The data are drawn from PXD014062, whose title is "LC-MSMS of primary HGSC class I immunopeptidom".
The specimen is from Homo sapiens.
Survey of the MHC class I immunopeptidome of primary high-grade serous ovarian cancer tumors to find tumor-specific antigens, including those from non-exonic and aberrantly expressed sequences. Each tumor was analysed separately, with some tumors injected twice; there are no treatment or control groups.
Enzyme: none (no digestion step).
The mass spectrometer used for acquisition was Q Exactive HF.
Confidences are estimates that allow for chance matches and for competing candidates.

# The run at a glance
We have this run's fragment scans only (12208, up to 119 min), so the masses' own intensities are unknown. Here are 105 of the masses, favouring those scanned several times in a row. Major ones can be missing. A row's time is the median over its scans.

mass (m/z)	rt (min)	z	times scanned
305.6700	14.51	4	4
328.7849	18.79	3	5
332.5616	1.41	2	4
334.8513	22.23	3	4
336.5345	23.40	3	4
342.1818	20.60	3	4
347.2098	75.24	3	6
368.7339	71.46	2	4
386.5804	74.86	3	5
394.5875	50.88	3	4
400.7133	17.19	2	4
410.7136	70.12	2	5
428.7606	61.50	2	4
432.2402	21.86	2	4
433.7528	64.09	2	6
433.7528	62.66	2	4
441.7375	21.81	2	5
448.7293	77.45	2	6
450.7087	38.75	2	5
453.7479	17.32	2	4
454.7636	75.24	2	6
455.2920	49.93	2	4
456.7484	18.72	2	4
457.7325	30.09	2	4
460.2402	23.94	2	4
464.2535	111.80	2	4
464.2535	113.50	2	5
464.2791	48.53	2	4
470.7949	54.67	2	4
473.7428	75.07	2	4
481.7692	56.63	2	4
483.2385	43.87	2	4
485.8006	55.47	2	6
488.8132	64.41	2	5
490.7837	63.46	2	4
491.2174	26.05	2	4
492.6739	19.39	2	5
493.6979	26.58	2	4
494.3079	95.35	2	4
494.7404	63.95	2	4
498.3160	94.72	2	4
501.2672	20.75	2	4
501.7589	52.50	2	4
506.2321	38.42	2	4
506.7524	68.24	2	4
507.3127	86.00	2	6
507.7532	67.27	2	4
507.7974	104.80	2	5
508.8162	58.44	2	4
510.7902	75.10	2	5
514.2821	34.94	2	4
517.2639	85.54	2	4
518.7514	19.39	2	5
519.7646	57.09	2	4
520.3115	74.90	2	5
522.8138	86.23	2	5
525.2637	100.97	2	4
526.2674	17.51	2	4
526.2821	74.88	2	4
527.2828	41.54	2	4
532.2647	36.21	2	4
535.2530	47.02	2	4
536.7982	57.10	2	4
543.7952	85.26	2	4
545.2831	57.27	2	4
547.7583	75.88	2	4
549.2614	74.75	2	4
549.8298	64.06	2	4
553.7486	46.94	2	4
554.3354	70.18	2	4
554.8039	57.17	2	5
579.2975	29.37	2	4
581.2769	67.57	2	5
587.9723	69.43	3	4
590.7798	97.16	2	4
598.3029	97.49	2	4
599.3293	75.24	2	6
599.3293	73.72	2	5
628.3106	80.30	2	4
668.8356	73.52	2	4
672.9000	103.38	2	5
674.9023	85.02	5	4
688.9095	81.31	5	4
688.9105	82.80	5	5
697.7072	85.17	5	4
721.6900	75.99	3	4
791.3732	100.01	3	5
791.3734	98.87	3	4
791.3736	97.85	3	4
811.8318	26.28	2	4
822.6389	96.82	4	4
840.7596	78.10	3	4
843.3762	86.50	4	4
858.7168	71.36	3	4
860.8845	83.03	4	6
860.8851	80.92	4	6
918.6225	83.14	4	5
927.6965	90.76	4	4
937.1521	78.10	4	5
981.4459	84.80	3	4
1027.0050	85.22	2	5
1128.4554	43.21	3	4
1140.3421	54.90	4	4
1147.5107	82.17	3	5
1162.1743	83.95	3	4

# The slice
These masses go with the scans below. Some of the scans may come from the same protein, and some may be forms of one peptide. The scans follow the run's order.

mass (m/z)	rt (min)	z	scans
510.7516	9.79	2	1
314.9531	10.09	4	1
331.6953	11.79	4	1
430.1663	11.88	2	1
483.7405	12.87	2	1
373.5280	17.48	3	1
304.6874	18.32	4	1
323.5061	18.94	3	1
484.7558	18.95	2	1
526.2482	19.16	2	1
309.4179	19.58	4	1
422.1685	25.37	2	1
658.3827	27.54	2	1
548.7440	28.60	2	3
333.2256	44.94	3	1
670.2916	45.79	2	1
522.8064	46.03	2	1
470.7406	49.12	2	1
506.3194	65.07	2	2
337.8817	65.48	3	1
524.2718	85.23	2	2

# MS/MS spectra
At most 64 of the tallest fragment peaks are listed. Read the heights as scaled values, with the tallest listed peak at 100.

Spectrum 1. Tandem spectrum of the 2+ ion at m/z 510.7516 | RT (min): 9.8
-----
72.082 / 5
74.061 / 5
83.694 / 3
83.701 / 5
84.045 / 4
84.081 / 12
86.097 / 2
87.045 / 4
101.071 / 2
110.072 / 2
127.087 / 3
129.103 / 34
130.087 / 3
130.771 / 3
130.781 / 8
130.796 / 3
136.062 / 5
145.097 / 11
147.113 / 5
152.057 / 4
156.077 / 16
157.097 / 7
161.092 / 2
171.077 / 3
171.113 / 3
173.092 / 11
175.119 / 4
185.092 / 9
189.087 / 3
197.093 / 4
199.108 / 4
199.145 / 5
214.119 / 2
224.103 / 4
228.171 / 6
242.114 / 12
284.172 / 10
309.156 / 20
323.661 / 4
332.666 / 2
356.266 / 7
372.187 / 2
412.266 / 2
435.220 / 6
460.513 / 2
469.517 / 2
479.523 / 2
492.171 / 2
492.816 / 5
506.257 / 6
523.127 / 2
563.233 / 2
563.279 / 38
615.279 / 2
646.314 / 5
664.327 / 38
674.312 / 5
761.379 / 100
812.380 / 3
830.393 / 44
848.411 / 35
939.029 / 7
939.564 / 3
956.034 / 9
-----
Peak annotations: y1 = 147.113 | y4 = 435.220 | y5 = 506.257 | y6 = 563.279 | y7 = 664.327 | y7++ = 332.666 | y8 = 761.379 | y9 = 848.411 | b2 = 173.092 | y1-H2O = 129.103 | y1-NH3 = 130.087 | y7-H2O = 646.314 | y7-H2O++ = 323.661 | y8-H2O++ = 372.187 | y9-H2O = 830.393 | b3-H2O = 242.114 | a2 = 145.097 | int(SP-CO) = 157.097 | int(TS-CO) = 161.092 | int(TS-H2O) = 171.077 | int(PT-CO) = 171.113 | int(SP) = 185.092 | int(TS) = 189.087 | int(PT) = 199.108 | immonium T = 74.061 | immonium K-NH3 = 84.081
Plausible peptides: {"ATSPTGASNSK": 0.99}

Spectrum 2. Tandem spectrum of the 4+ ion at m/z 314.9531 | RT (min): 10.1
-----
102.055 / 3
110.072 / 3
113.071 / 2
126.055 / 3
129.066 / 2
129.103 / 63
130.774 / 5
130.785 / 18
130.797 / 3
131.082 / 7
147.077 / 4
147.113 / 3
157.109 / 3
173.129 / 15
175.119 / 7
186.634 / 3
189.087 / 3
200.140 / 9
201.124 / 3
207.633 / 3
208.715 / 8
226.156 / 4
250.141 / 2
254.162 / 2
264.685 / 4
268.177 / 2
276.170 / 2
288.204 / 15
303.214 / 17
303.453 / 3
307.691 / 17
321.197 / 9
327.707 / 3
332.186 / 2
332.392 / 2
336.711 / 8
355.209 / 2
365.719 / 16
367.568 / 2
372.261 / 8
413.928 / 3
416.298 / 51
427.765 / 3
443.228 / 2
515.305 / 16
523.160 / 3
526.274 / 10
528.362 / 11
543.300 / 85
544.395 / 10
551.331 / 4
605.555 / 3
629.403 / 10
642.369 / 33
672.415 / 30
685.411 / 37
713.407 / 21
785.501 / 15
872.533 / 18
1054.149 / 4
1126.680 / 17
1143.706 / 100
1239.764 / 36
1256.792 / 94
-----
Peak annotations: y2 = 288.204 | y3 = 416.298 | y4 = 544.395 | y9+++ = 367.568 | b2++ = 157.109 | b3++ = 207.633 | b4 = 543.300 | b5 = 642.369 | b6 = 713.407 | y3-NH3++ = 200.140 | b4-NH3 = 526.274 | a4 = 515.305 | a6 = 685.411 | precursor = 1256.792 | immonium E = 102.055
Plausible peptides: {"RRTEVAKKRL": 0.99}

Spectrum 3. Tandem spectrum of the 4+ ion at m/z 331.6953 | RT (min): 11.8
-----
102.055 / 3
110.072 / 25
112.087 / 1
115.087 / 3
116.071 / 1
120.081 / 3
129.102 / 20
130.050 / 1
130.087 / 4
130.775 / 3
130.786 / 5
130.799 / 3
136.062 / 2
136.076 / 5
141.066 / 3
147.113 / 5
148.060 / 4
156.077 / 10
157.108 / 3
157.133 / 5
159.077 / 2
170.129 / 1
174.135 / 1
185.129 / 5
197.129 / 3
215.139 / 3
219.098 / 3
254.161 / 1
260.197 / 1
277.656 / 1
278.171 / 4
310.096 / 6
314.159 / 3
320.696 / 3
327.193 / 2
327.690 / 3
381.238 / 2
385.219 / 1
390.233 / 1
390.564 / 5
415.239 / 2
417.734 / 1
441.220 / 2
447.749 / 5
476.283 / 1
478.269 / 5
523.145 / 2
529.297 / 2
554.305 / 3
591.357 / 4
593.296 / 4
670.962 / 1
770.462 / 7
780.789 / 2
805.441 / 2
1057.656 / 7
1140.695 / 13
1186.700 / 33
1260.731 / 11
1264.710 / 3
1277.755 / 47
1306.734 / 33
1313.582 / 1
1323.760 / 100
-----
Peak annotations: y1 = 156.077 | y3 = 441.220 | y4 = 554.305 | y4++ = 277.656 | y6++ = 385.219 | b2++ = 157.108 | b4++ = 278.171 | b6 = 770.462 | b9+++ = 390.233 | precursor-H2O++++ = 327.193 | precursor = 1323.760 | immonium E = 102.055 | immonium H = 110.072 | immonium R-NH3 = 112.087
Plausible peptides: {"RRLESKIREH": 0.90}

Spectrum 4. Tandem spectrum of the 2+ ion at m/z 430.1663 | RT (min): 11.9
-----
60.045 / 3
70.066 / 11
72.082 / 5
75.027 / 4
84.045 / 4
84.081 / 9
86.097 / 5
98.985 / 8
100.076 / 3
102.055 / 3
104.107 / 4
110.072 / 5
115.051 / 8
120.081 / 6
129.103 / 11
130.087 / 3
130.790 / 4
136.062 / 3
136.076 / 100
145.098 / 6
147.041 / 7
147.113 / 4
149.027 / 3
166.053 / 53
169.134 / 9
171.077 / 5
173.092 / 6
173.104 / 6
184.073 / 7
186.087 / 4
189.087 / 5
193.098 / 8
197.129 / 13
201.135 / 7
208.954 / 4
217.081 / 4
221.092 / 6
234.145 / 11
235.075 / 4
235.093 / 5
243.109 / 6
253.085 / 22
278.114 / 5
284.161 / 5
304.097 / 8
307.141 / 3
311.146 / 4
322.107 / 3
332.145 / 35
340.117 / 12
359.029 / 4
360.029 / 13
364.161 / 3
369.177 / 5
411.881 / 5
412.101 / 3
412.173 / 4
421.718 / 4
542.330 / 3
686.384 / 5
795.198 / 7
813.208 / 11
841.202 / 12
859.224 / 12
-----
Peak annotations: y1 = 166.053 | y2 = 253.085 | y3 = 340.117 | b2 = 115.051 | b3 = 278.114 | y1-CH4SO = 102.055 | y2-CH4SO = 189.087 | y2-H2O = 235.075 | y3-H2O = 322.107 | int(GGQ) = 243.109 | immonium S = 60.045 | immonium Q-NH3 = 84.045 | immonium Y = 136.076
Plausible peptides: {"GGYGGQSSM[Oxidation]": 0.99}

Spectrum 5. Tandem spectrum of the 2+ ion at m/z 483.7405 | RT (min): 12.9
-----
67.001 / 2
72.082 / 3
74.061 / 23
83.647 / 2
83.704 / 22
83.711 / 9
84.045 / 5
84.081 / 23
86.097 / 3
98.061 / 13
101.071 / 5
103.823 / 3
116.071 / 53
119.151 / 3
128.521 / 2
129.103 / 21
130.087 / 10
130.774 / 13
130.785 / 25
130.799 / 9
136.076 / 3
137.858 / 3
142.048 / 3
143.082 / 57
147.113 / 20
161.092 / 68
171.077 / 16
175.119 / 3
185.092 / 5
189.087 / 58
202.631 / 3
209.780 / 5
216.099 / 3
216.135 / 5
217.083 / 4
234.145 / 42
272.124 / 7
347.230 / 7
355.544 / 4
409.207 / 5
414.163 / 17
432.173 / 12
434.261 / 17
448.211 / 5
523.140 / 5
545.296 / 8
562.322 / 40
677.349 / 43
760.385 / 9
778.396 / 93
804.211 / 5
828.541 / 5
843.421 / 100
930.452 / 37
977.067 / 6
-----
Peak annotations: no ion series assigned
Plausible peptides: not identified

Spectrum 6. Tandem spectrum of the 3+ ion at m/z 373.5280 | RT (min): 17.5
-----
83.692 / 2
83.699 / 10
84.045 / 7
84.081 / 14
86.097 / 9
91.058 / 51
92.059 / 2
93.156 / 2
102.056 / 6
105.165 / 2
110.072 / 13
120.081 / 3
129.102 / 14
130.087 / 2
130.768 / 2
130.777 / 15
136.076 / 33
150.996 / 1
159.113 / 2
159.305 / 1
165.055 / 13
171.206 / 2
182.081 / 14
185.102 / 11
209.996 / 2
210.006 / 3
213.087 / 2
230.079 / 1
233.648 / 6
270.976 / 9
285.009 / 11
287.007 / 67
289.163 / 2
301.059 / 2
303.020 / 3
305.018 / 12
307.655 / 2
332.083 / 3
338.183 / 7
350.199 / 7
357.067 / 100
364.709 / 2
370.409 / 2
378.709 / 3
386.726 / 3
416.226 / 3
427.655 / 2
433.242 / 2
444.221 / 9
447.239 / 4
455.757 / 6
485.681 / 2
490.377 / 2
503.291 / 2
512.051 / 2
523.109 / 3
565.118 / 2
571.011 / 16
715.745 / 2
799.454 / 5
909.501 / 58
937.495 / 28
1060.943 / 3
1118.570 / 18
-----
Peak annotations: y1 = 182.081 | y5++ = 338.183 | b4 = 444.221 | b6++ = 350.199 | b8 = 937.495 | a4 = 416.226 | a8 = 909.501 | precursor = 1118.570 | immonium E-H2O = 84.045 | immonium E = 102.056 | immonium H = 110.072 | immonium Y = 136.076
Plausible peptides: {"SRAEVRTHY": 0.90}

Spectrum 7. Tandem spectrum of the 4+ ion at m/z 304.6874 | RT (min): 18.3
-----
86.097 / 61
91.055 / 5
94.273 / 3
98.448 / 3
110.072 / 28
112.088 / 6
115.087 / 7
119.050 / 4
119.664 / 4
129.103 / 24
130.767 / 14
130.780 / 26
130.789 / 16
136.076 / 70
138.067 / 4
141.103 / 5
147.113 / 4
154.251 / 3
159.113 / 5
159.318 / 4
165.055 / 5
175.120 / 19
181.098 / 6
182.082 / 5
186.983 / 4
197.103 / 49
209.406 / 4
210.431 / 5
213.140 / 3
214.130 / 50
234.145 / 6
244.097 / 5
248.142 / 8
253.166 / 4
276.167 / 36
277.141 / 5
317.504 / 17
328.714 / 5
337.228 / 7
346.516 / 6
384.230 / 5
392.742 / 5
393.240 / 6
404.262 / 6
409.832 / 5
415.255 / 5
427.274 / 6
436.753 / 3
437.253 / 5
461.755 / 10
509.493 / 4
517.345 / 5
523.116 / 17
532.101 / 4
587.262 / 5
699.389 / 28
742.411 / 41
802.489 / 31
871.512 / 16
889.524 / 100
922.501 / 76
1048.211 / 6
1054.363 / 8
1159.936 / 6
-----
Peak annotations: y1 = 175.120 | y2 = 276.167 | y3 = 404.262 | y4 = 517.345 | y5++ = 337.228 | y6 = 802.489 | y7 = 889.524 | b2 = 214.130 | b6 = 699.389 | y5-NH3++ = 328.714 | y6-H2O++ = 392.742 | y6-NH3++ = 393.240 | y7-H2O = 871.512 | y7-NH3++ = 436.753 | b2-NH3 = 197.103 | immonium L/I = 86.097 | immonium R-NH3 = 112.088
Plausible peptides: {"GRISERLKTR": 0.99}

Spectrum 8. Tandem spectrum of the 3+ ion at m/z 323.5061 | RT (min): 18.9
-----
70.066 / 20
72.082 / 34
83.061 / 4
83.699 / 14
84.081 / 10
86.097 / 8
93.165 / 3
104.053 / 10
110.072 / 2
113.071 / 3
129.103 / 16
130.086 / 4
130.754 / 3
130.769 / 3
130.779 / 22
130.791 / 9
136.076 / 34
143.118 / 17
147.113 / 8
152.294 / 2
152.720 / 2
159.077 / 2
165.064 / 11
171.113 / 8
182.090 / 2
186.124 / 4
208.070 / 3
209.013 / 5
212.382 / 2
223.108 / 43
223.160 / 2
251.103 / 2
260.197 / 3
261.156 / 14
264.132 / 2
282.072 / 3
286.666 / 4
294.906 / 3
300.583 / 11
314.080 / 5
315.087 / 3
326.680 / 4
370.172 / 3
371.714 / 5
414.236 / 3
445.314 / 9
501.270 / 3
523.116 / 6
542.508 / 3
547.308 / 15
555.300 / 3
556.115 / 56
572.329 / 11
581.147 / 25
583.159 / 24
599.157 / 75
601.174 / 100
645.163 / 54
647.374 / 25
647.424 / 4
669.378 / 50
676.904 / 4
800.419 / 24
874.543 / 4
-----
Peak annotations: y1 = 147.113 | y2 = 260.197 | y4 = 445.314 | y4++ = 223.160 | y6 = 647.374 | b2 = 159.077 | y1-H2O = 129.103 | y1-NH3 = 130.086 | immonium K-NH3 = 84.081 | immonium L/I = 86.097 | immonium Y = 136.076
Plausible peptides: {"ASYSDGKLK": 0.90}

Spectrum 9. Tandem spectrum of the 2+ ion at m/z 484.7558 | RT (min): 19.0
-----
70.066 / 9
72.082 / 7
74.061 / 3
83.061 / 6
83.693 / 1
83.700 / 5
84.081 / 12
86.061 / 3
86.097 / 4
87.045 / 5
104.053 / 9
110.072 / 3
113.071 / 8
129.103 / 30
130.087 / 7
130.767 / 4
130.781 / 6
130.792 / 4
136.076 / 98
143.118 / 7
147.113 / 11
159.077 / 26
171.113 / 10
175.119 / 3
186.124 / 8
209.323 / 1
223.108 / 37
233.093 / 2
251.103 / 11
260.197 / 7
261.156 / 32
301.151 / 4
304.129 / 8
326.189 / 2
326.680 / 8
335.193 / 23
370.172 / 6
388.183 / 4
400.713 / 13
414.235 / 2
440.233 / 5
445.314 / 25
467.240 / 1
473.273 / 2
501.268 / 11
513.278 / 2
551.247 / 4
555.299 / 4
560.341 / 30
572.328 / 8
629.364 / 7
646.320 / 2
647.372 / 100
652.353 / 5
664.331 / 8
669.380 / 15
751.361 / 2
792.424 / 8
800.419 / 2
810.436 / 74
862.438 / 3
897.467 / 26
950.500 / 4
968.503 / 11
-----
Same neutral mass as scan 8, in a different charge state and at about the same time. Shared peaks include that scan's b2, y1, y2, y4 and y6.
Peak annotations: y1 = 147.113 | y2 = 260.197 | y4 = 445.314 | y5 = 560.341 | y6 = 647.372 | y7 = 810.436 | y8 = 897.467 | b2 = 159.077 | y1-H2O = 129.103 | y1-NH3 = 130.087 | y6-H2O = 629.364 | y7-H2O = 792.424 | y8-H2O++ = 440.233 | b3-H2O = 304.129 | precursor = 968.503 | int(GK) = 186.124 | int(SY-CO) = 223.108 | int(SY-H2O) = 233.093 | int(SY) = 251.103 | int(DGK) = 301.151 | int(SDGK) = 388.183 | int(DGKL) = 414.235 | immonium K-NH3 = 84.081 | immonium L/I = 86.097 | immonium Y = 136.076
Plausible peptides: {"ASYSDGKLK": 0.99}

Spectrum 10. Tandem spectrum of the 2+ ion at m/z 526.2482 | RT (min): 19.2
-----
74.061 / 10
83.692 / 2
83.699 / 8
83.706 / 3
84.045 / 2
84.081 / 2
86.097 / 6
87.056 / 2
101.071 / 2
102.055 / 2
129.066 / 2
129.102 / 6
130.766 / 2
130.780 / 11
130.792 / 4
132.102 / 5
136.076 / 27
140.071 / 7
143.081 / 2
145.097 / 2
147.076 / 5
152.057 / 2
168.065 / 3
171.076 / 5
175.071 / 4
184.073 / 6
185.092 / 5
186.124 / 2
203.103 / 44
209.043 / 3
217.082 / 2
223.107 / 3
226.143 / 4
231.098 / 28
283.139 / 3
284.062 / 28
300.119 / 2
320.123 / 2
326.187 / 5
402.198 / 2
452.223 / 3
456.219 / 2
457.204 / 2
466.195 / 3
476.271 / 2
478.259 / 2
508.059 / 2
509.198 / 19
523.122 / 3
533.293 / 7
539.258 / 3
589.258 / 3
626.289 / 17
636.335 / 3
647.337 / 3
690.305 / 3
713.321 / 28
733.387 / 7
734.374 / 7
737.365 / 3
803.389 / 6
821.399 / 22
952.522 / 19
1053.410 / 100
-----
Peak annotations: y1 = 132.102 | y4 = 476.271 | y5 = 533.293 | y6 = 647.337 | y7 = 734.374 | y8 = 821.399 | b2 = 231.098 | y8-H2O = 803.389 | y8-H2O++ = 402.198 | b3-H2O = 300.119 | a1 = 74.061 | a2 = 203.103 | immonium E-H2O = 84.045 | immonium K-NH3 = 84.081 | immonium L/I = 86.097 | immonium N = 87.056 | immonium E = 102.055
Plausible peptides: {"TESSNGKDTL": 0.99}

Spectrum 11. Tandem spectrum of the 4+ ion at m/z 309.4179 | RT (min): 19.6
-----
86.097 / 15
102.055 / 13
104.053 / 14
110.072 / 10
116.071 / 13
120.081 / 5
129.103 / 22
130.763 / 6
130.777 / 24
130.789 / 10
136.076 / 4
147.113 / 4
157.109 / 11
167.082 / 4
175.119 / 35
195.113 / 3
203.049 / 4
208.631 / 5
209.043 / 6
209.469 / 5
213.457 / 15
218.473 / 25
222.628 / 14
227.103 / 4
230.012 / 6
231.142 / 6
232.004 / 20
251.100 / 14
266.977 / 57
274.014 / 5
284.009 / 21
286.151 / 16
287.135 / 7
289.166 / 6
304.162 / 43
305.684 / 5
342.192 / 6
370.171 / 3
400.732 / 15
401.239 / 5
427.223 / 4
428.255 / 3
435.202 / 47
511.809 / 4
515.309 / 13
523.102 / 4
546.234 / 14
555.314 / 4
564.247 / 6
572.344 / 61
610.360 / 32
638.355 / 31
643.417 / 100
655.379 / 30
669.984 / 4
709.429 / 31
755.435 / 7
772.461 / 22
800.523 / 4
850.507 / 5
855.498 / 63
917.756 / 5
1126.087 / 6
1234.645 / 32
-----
Peak annotations: y1 = 175.119 | y2 = 304.162 | y3 = 435.202 | y4 = 564.247 | b2++ = 157.109 | b3++ = 222.628 | b4 = 572.344 | b6++ = 400.732 | y2-H2O = 286.151 | y2-NH3 = 287.135 | y4-H2O = 546.234 | b3-NH3 = 427.223 | b4-NH3 = 555.314 | precursor = 1234.645 | immonium E = 102.055 | immonium M = 104.053
Plausible peptides: {"RRMKVEMER": 0.99}

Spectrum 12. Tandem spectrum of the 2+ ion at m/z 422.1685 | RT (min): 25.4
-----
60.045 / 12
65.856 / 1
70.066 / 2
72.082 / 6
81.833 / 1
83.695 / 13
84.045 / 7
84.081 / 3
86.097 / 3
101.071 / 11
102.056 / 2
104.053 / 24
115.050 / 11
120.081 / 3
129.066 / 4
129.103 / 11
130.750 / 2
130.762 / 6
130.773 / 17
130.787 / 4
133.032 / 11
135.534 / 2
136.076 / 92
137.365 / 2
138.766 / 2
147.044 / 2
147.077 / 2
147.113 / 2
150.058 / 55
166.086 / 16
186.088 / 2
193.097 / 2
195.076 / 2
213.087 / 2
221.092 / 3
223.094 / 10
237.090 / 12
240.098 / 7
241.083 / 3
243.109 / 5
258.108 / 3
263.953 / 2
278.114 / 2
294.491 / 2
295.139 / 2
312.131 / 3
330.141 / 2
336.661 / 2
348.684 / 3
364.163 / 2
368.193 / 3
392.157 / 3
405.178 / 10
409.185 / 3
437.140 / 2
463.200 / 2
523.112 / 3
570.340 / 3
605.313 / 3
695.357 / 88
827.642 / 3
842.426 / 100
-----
Compared with scan 4, the neutral mass is about 16.00 Da lighter. Recurring here: scan 4's b2 and b3. Moved by the same mass: scan 4's y1 to 150.058, y2 to 237.090.
Peak annotations: y1 = 150.058 | y2 = 237.090 | b2 = 115.050 | b3 = 278.114 | b5 = 392.157 | a5 = 364.163 | int(GGQ) = 243.109 | int(GGQS) = 330.141 | immonium S = 60.045 | immonium Q-NH3 = 84.045 | immonium Q = 101.071 | immonium M = 104.053 | immonium Y = 136.076
Plausible peptides: {"GGYGGQSSM": 0.95}

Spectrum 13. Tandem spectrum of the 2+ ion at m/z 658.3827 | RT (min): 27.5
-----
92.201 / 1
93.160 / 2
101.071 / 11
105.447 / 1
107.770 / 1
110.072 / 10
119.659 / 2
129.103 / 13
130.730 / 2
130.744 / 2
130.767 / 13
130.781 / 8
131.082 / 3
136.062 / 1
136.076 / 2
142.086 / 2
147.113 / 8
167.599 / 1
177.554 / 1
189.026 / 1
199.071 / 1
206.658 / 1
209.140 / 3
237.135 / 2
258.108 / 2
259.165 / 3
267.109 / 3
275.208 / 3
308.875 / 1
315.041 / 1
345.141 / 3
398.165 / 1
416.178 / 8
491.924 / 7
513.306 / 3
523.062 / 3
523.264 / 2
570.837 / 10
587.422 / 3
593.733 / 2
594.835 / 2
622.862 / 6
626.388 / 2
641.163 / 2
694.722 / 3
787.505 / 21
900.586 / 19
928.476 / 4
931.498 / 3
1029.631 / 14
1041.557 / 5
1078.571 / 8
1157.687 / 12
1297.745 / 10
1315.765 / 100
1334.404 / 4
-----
Peak annotations: y1 = 147.113 | y2 = 275.208 | y5 = 587.422 | y7 = 787.505 | y8 = 900.586 | y9 = 1029.631 | y10 = 1157.687 | y11++ = 622.862 | b4 = 416.178 | b9 = 928.476 | b10 = 1041.557 | y1-H2O = 129.103 | y10-NH3++ = 570.837 | b4-H2O = 398.165 | a2 = 131.082 | precursor = 1315.765 | int(SQE) = 345.141 | immonium Q = 101.071
Plausible peptides: {"ASQEIAEKALKK": 0.99}

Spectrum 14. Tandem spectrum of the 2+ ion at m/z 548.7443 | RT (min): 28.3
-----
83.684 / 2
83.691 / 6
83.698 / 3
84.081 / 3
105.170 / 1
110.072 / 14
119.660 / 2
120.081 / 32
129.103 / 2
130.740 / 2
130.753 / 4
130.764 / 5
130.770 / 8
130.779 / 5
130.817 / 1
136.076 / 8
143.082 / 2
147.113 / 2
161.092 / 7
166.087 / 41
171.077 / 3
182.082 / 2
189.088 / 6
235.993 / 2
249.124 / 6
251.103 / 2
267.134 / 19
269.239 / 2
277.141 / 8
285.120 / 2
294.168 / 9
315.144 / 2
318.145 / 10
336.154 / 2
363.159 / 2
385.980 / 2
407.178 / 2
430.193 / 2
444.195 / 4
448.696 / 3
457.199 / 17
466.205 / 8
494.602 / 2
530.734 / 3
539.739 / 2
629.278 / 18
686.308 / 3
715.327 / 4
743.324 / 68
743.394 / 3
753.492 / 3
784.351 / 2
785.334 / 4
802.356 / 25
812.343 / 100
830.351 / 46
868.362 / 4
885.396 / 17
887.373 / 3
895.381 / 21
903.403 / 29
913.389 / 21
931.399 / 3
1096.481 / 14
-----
Peak annotations: y1 = 166.087 | y2 = 267.134 | b2 = 294.168 | b5 = 629.278 | b5++ = 315.144 | b6 = 686.308 | b7 = 743.324 | b8 = 830.351 | b9 = 931.399 | b9++ = 466.205 | y2-H2O = 249.124 | y3-H2O = 336.154 | b2-NH3 = 277.141 | b7-H2O++ = 363.159 | b8-H2O = 812.343 | b9-H2O = 913.389 | b9-H2O++ = 457.199 | a7 = 715.327 | a8 = 802.356 | a9 = 903.403 | precursor-H2O++ = 539.739 | precursor = 1096.481 | int(ST-CO) = 161.092 | int(ST-H2O) = 171.077 | int(ST) = 189.088 | immonium H = 110.072 | immonium F = 120.081 | immonium Y = 136.076
Plausible peptides: {"HRYGDGGSTF": 0.99}

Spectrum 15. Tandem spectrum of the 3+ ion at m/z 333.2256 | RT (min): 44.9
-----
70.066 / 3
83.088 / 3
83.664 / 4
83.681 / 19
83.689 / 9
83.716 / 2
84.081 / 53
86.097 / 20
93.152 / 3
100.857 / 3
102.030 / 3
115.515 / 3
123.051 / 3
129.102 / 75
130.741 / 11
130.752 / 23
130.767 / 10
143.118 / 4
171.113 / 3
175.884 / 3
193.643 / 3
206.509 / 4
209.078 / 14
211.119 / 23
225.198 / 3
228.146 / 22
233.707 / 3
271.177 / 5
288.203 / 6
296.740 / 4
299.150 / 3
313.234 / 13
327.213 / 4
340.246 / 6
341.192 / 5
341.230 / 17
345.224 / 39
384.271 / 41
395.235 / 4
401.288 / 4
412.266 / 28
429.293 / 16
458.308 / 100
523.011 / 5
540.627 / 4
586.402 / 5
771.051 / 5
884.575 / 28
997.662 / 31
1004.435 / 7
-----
Peak annotations: y2 = 288.203 | y3 = 401.288 | y4 = 458.308 | y5 = 586.402 | b2 = 228.146 | b3 = 341.230 | b4 = 412.266 | y2-NH3 = 271.177 | b2-NH3 = 211.119 | a3 = 313.234 | a4 = 384.271 | precursor = 997.662 | int(GLR) = 327.213 | immonium K-NH3 = 84.081 | immonium L/I = 86.097
Plausible peptides: {"ARIAKGLRL": 0.99}

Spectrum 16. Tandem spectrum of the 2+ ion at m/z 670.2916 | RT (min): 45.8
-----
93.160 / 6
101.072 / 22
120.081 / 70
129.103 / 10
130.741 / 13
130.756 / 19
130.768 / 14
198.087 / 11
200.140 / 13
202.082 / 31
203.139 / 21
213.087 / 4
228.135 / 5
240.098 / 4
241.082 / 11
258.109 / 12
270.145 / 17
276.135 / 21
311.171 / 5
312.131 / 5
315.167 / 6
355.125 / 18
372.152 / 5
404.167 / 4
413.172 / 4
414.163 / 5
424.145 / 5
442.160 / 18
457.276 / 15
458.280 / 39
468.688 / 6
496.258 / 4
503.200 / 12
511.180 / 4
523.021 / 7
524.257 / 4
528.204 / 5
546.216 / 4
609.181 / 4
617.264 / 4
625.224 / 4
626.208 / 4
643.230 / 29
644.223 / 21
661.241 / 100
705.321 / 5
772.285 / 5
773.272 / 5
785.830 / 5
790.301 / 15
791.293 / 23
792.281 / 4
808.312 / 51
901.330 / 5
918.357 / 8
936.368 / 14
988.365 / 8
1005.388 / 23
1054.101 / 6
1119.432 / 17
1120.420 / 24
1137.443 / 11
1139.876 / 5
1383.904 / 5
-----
Peak annotations: y2 = 203.139 | b2 = 258.109 | b3 = 372.152 | b5 = 546.216 | b6 = 661.241 | b7 = 808.312 | b8 = 936.368 | b10 = 1137.443 | b2-H2O = 240.098 | b2-NH3 = 241.082 | b3-NH3 = 355.125 | b4-NH3 = 442.160 | b5-H2O = 528.204 | b6-H2O = 643.230 | b6-NH3 = 644.223 | b7-H2O = 790.301 | b7-NH3 = 791.293 | b8-H2O = 918.357 | b9-H2O = 1005.388 | b10-H2O = 1119.432 | b10-NH3 = 1120.420 | a1 = 101.072 | int(NI-CO) = 200.140 | int(NS) = 202.082 | int(NI) = 228.135 | int(FQ) = 276.135 | int(SNI) = 315.167 | immonium F = 120.081
Plausible peptides: {"QENSSDFQSNIA": 0.99}

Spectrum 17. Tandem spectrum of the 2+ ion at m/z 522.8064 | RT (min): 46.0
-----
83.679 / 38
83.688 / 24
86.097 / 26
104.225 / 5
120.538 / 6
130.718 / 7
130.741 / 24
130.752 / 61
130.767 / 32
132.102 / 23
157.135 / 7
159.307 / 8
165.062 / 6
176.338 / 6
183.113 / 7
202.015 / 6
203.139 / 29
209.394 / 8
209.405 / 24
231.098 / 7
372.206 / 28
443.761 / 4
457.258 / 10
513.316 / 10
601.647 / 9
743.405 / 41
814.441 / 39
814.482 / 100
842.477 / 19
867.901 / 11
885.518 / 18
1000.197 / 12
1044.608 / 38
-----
Peak annotations: y1 = 132.102 | y2 = 203.139 | b4 = 513.316 | b6 = 743.405 | b6++ = 372.206 | b7 = 842.477 | b8++ = 457.258 | a7 = 814.482 | precursor = 1044.608 | immonium L/I = 86.097
Plausible peptides: {"REKVTEVAL": 0.85, "anything else": 0.15}

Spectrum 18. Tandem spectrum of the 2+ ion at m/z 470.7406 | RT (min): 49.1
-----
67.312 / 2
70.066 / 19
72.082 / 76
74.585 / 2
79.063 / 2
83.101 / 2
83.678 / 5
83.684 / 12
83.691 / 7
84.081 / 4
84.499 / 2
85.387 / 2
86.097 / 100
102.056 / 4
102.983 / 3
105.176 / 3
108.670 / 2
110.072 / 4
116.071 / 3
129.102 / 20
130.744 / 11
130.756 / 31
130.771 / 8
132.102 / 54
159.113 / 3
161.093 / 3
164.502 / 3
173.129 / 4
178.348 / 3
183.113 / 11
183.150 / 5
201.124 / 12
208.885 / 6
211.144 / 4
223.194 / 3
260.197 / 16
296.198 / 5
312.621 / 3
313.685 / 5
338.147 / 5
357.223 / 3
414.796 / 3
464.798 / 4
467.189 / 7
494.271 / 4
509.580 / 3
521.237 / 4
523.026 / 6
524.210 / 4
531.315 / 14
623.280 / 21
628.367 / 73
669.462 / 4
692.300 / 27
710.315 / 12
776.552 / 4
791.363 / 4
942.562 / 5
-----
Peak annotations: y1 = 132.102 | b3 = 338.147 | b4 = 467.189 | b5 = 524.210 | b6 = 623.280 | b7 = 710.315 | b7-H2O = 692.300 | b8-H2O = 791.363 | immonium V = 72.082 | immonium L/I = 86.097 | immonium E = 102.056 | immonium H = 110.072
Plausible peptides: {"AEHEGVSVL": 0.99}

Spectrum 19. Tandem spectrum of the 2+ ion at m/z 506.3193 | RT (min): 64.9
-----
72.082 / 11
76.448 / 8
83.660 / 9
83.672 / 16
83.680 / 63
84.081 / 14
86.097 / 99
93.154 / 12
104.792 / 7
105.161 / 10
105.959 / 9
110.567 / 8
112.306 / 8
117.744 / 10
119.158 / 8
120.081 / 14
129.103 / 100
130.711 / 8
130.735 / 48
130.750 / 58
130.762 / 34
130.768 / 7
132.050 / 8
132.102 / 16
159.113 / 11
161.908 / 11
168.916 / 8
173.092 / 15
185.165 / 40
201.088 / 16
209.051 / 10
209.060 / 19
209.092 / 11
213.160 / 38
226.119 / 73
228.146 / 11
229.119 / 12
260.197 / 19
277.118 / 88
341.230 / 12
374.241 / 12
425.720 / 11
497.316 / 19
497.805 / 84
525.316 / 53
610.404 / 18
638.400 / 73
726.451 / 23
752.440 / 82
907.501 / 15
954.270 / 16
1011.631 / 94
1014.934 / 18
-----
Peak annotations: y1 = 132.102 | y2 = 260.197 | y3 = 374.241 | b2 = 228.146 | b3 = 341.230 | b5 = 525.316 | b6 = 638.400 | b7 = 752.440 | a6 = 610.404 | precursor-H2O++ = 497.316 | precursor-NH3++ = 497.805 | precursor = 1011.631 | immonium K-NH3 = 84.081 | immonium L/I = 86.097
Plausible peptides: {"ARLPSLNKL": 0.99}

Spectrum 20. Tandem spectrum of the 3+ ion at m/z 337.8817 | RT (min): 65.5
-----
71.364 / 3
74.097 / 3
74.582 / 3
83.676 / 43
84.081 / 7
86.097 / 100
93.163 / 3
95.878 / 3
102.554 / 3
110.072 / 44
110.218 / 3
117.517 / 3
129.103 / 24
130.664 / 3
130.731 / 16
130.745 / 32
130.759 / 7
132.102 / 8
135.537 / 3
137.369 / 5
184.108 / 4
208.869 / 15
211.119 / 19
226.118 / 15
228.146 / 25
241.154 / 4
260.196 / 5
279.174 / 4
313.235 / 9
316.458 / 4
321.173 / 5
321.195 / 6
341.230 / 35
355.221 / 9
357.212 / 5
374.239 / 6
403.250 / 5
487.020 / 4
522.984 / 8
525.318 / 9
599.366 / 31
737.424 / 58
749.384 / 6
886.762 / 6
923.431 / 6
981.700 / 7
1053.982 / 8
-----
The same neutral mass as scan 19, at another charge. Recurring here: that scan's b2, b3, b5, y1, y2 and y3.
Peak annotations: y1 = 132.102 | y2 = 260.196 | y3 = 374.239 | b2 = 228.146 | b3 = 341.230 | b5 = 525.318 | y3-NH3 = 357.212 | b2-NH3 = 211.119 | a3 = 313.235 | immonium K-NH3 = 84.081 | immonium L/I = 86.097
Plausible peptides: {"ARLPSLNKL": 0.99}

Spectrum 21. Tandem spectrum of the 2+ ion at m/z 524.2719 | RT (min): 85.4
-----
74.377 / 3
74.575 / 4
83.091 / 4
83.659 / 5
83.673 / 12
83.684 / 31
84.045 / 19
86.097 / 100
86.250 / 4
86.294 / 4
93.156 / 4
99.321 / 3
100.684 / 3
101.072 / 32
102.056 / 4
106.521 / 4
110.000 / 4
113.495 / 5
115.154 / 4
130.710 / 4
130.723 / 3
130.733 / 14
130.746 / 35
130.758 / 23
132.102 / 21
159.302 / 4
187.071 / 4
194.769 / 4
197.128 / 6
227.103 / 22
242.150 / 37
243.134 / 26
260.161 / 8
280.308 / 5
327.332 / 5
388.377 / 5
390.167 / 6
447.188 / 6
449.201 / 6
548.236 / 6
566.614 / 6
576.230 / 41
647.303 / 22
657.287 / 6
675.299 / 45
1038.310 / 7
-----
Peak annotations: y1 = 132.102 | y2 = 260.161 | b2 = 227.103 | b3 = 390.167 | b4 = 447.188 | b5 = 576.230 | b6 = 675.299 | y2-H2O = 242.150 | y2-NH3 = 243.134 | b6-H2O = 657.287 | a5 = 548.236 | a6 = 647.303 | int(GE) = 187.071 | int(YGEV) = 449.201 | immonium E-H2O = 84.045 | immonium L/I = 86.097 | immonium Q = 101.072 | immonium E = 102.056
Plausible peptides: {"PEYGEVIQL": 0.99}

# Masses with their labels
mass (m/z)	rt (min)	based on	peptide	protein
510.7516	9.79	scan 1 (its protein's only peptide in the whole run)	ATSPTGASNSK	ANKRD12 (rests on one peptide)
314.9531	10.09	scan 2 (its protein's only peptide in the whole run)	RRTEVAKKRL	LUC7L2 (rests on one peptide)
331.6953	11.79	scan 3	RRLESKIREH	KRT18 (or a close relative)
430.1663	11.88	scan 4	GGYGGQSSM[Oxidation]	HNRNPH1 (or a close relative)
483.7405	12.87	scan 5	unlabelled	-
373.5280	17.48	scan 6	SRAEVRTHY	HNRNPH1 (or a close relative)
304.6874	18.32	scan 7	GRISERLKTR	HK2
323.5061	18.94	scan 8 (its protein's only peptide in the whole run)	ASYSDGKLK	MLH1 (rests on one peptide)
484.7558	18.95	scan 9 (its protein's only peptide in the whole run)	ASYSDGKLK	MLH1 (rests on one peptide)
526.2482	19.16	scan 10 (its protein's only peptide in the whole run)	TESSNGKDTL	ASH2L (rests on one peptide)
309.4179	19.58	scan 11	RRMKVEMER	HK2
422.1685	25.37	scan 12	GGYGGQSSM	HNRNPH1 (or a close relative)
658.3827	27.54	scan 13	ASQEIAEKALKK	HNRNPH1 (or a close relative)
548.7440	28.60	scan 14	HRYGDGGSTF	HNRNPH1
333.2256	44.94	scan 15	ARIAKGLRL	RPL29
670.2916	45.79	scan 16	QENSSDFQSNIA	HNRNPH1
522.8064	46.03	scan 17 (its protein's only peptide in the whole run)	REKVTEVAL	AKAP12 (rests on one peptide)
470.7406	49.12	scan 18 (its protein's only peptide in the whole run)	AEHEGVSVL	GXYLT2 (rests on one peptide)
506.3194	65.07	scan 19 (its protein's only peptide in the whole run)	ARLPSLNKL	ANP32E (rests on one peptide)
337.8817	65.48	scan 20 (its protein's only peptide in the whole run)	ARLPSLNKL	ANP32E (rests on one peptide)
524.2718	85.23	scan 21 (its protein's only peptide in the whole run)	PEYGEVIQL	EIF1B (or a close relative) (rests on one peptide)

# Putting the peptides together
- Scans 4, 6, 12, 13, 14 and 16: 5 peptides of Heterogeneous nuclear ribonucleoprotein H (HNRNPH1, P31943). These scans cover residues 160-171, 187-195, 274-283, 422-430 and 438-449 of its 449 residues. 3 of the peptides could also come from a close relative.
- Scans 7 and 11: 2 peptides of Hexokinase-2 (HK2, P52789). These scans cover residues 489-497 and 770-779 of its 917 residues.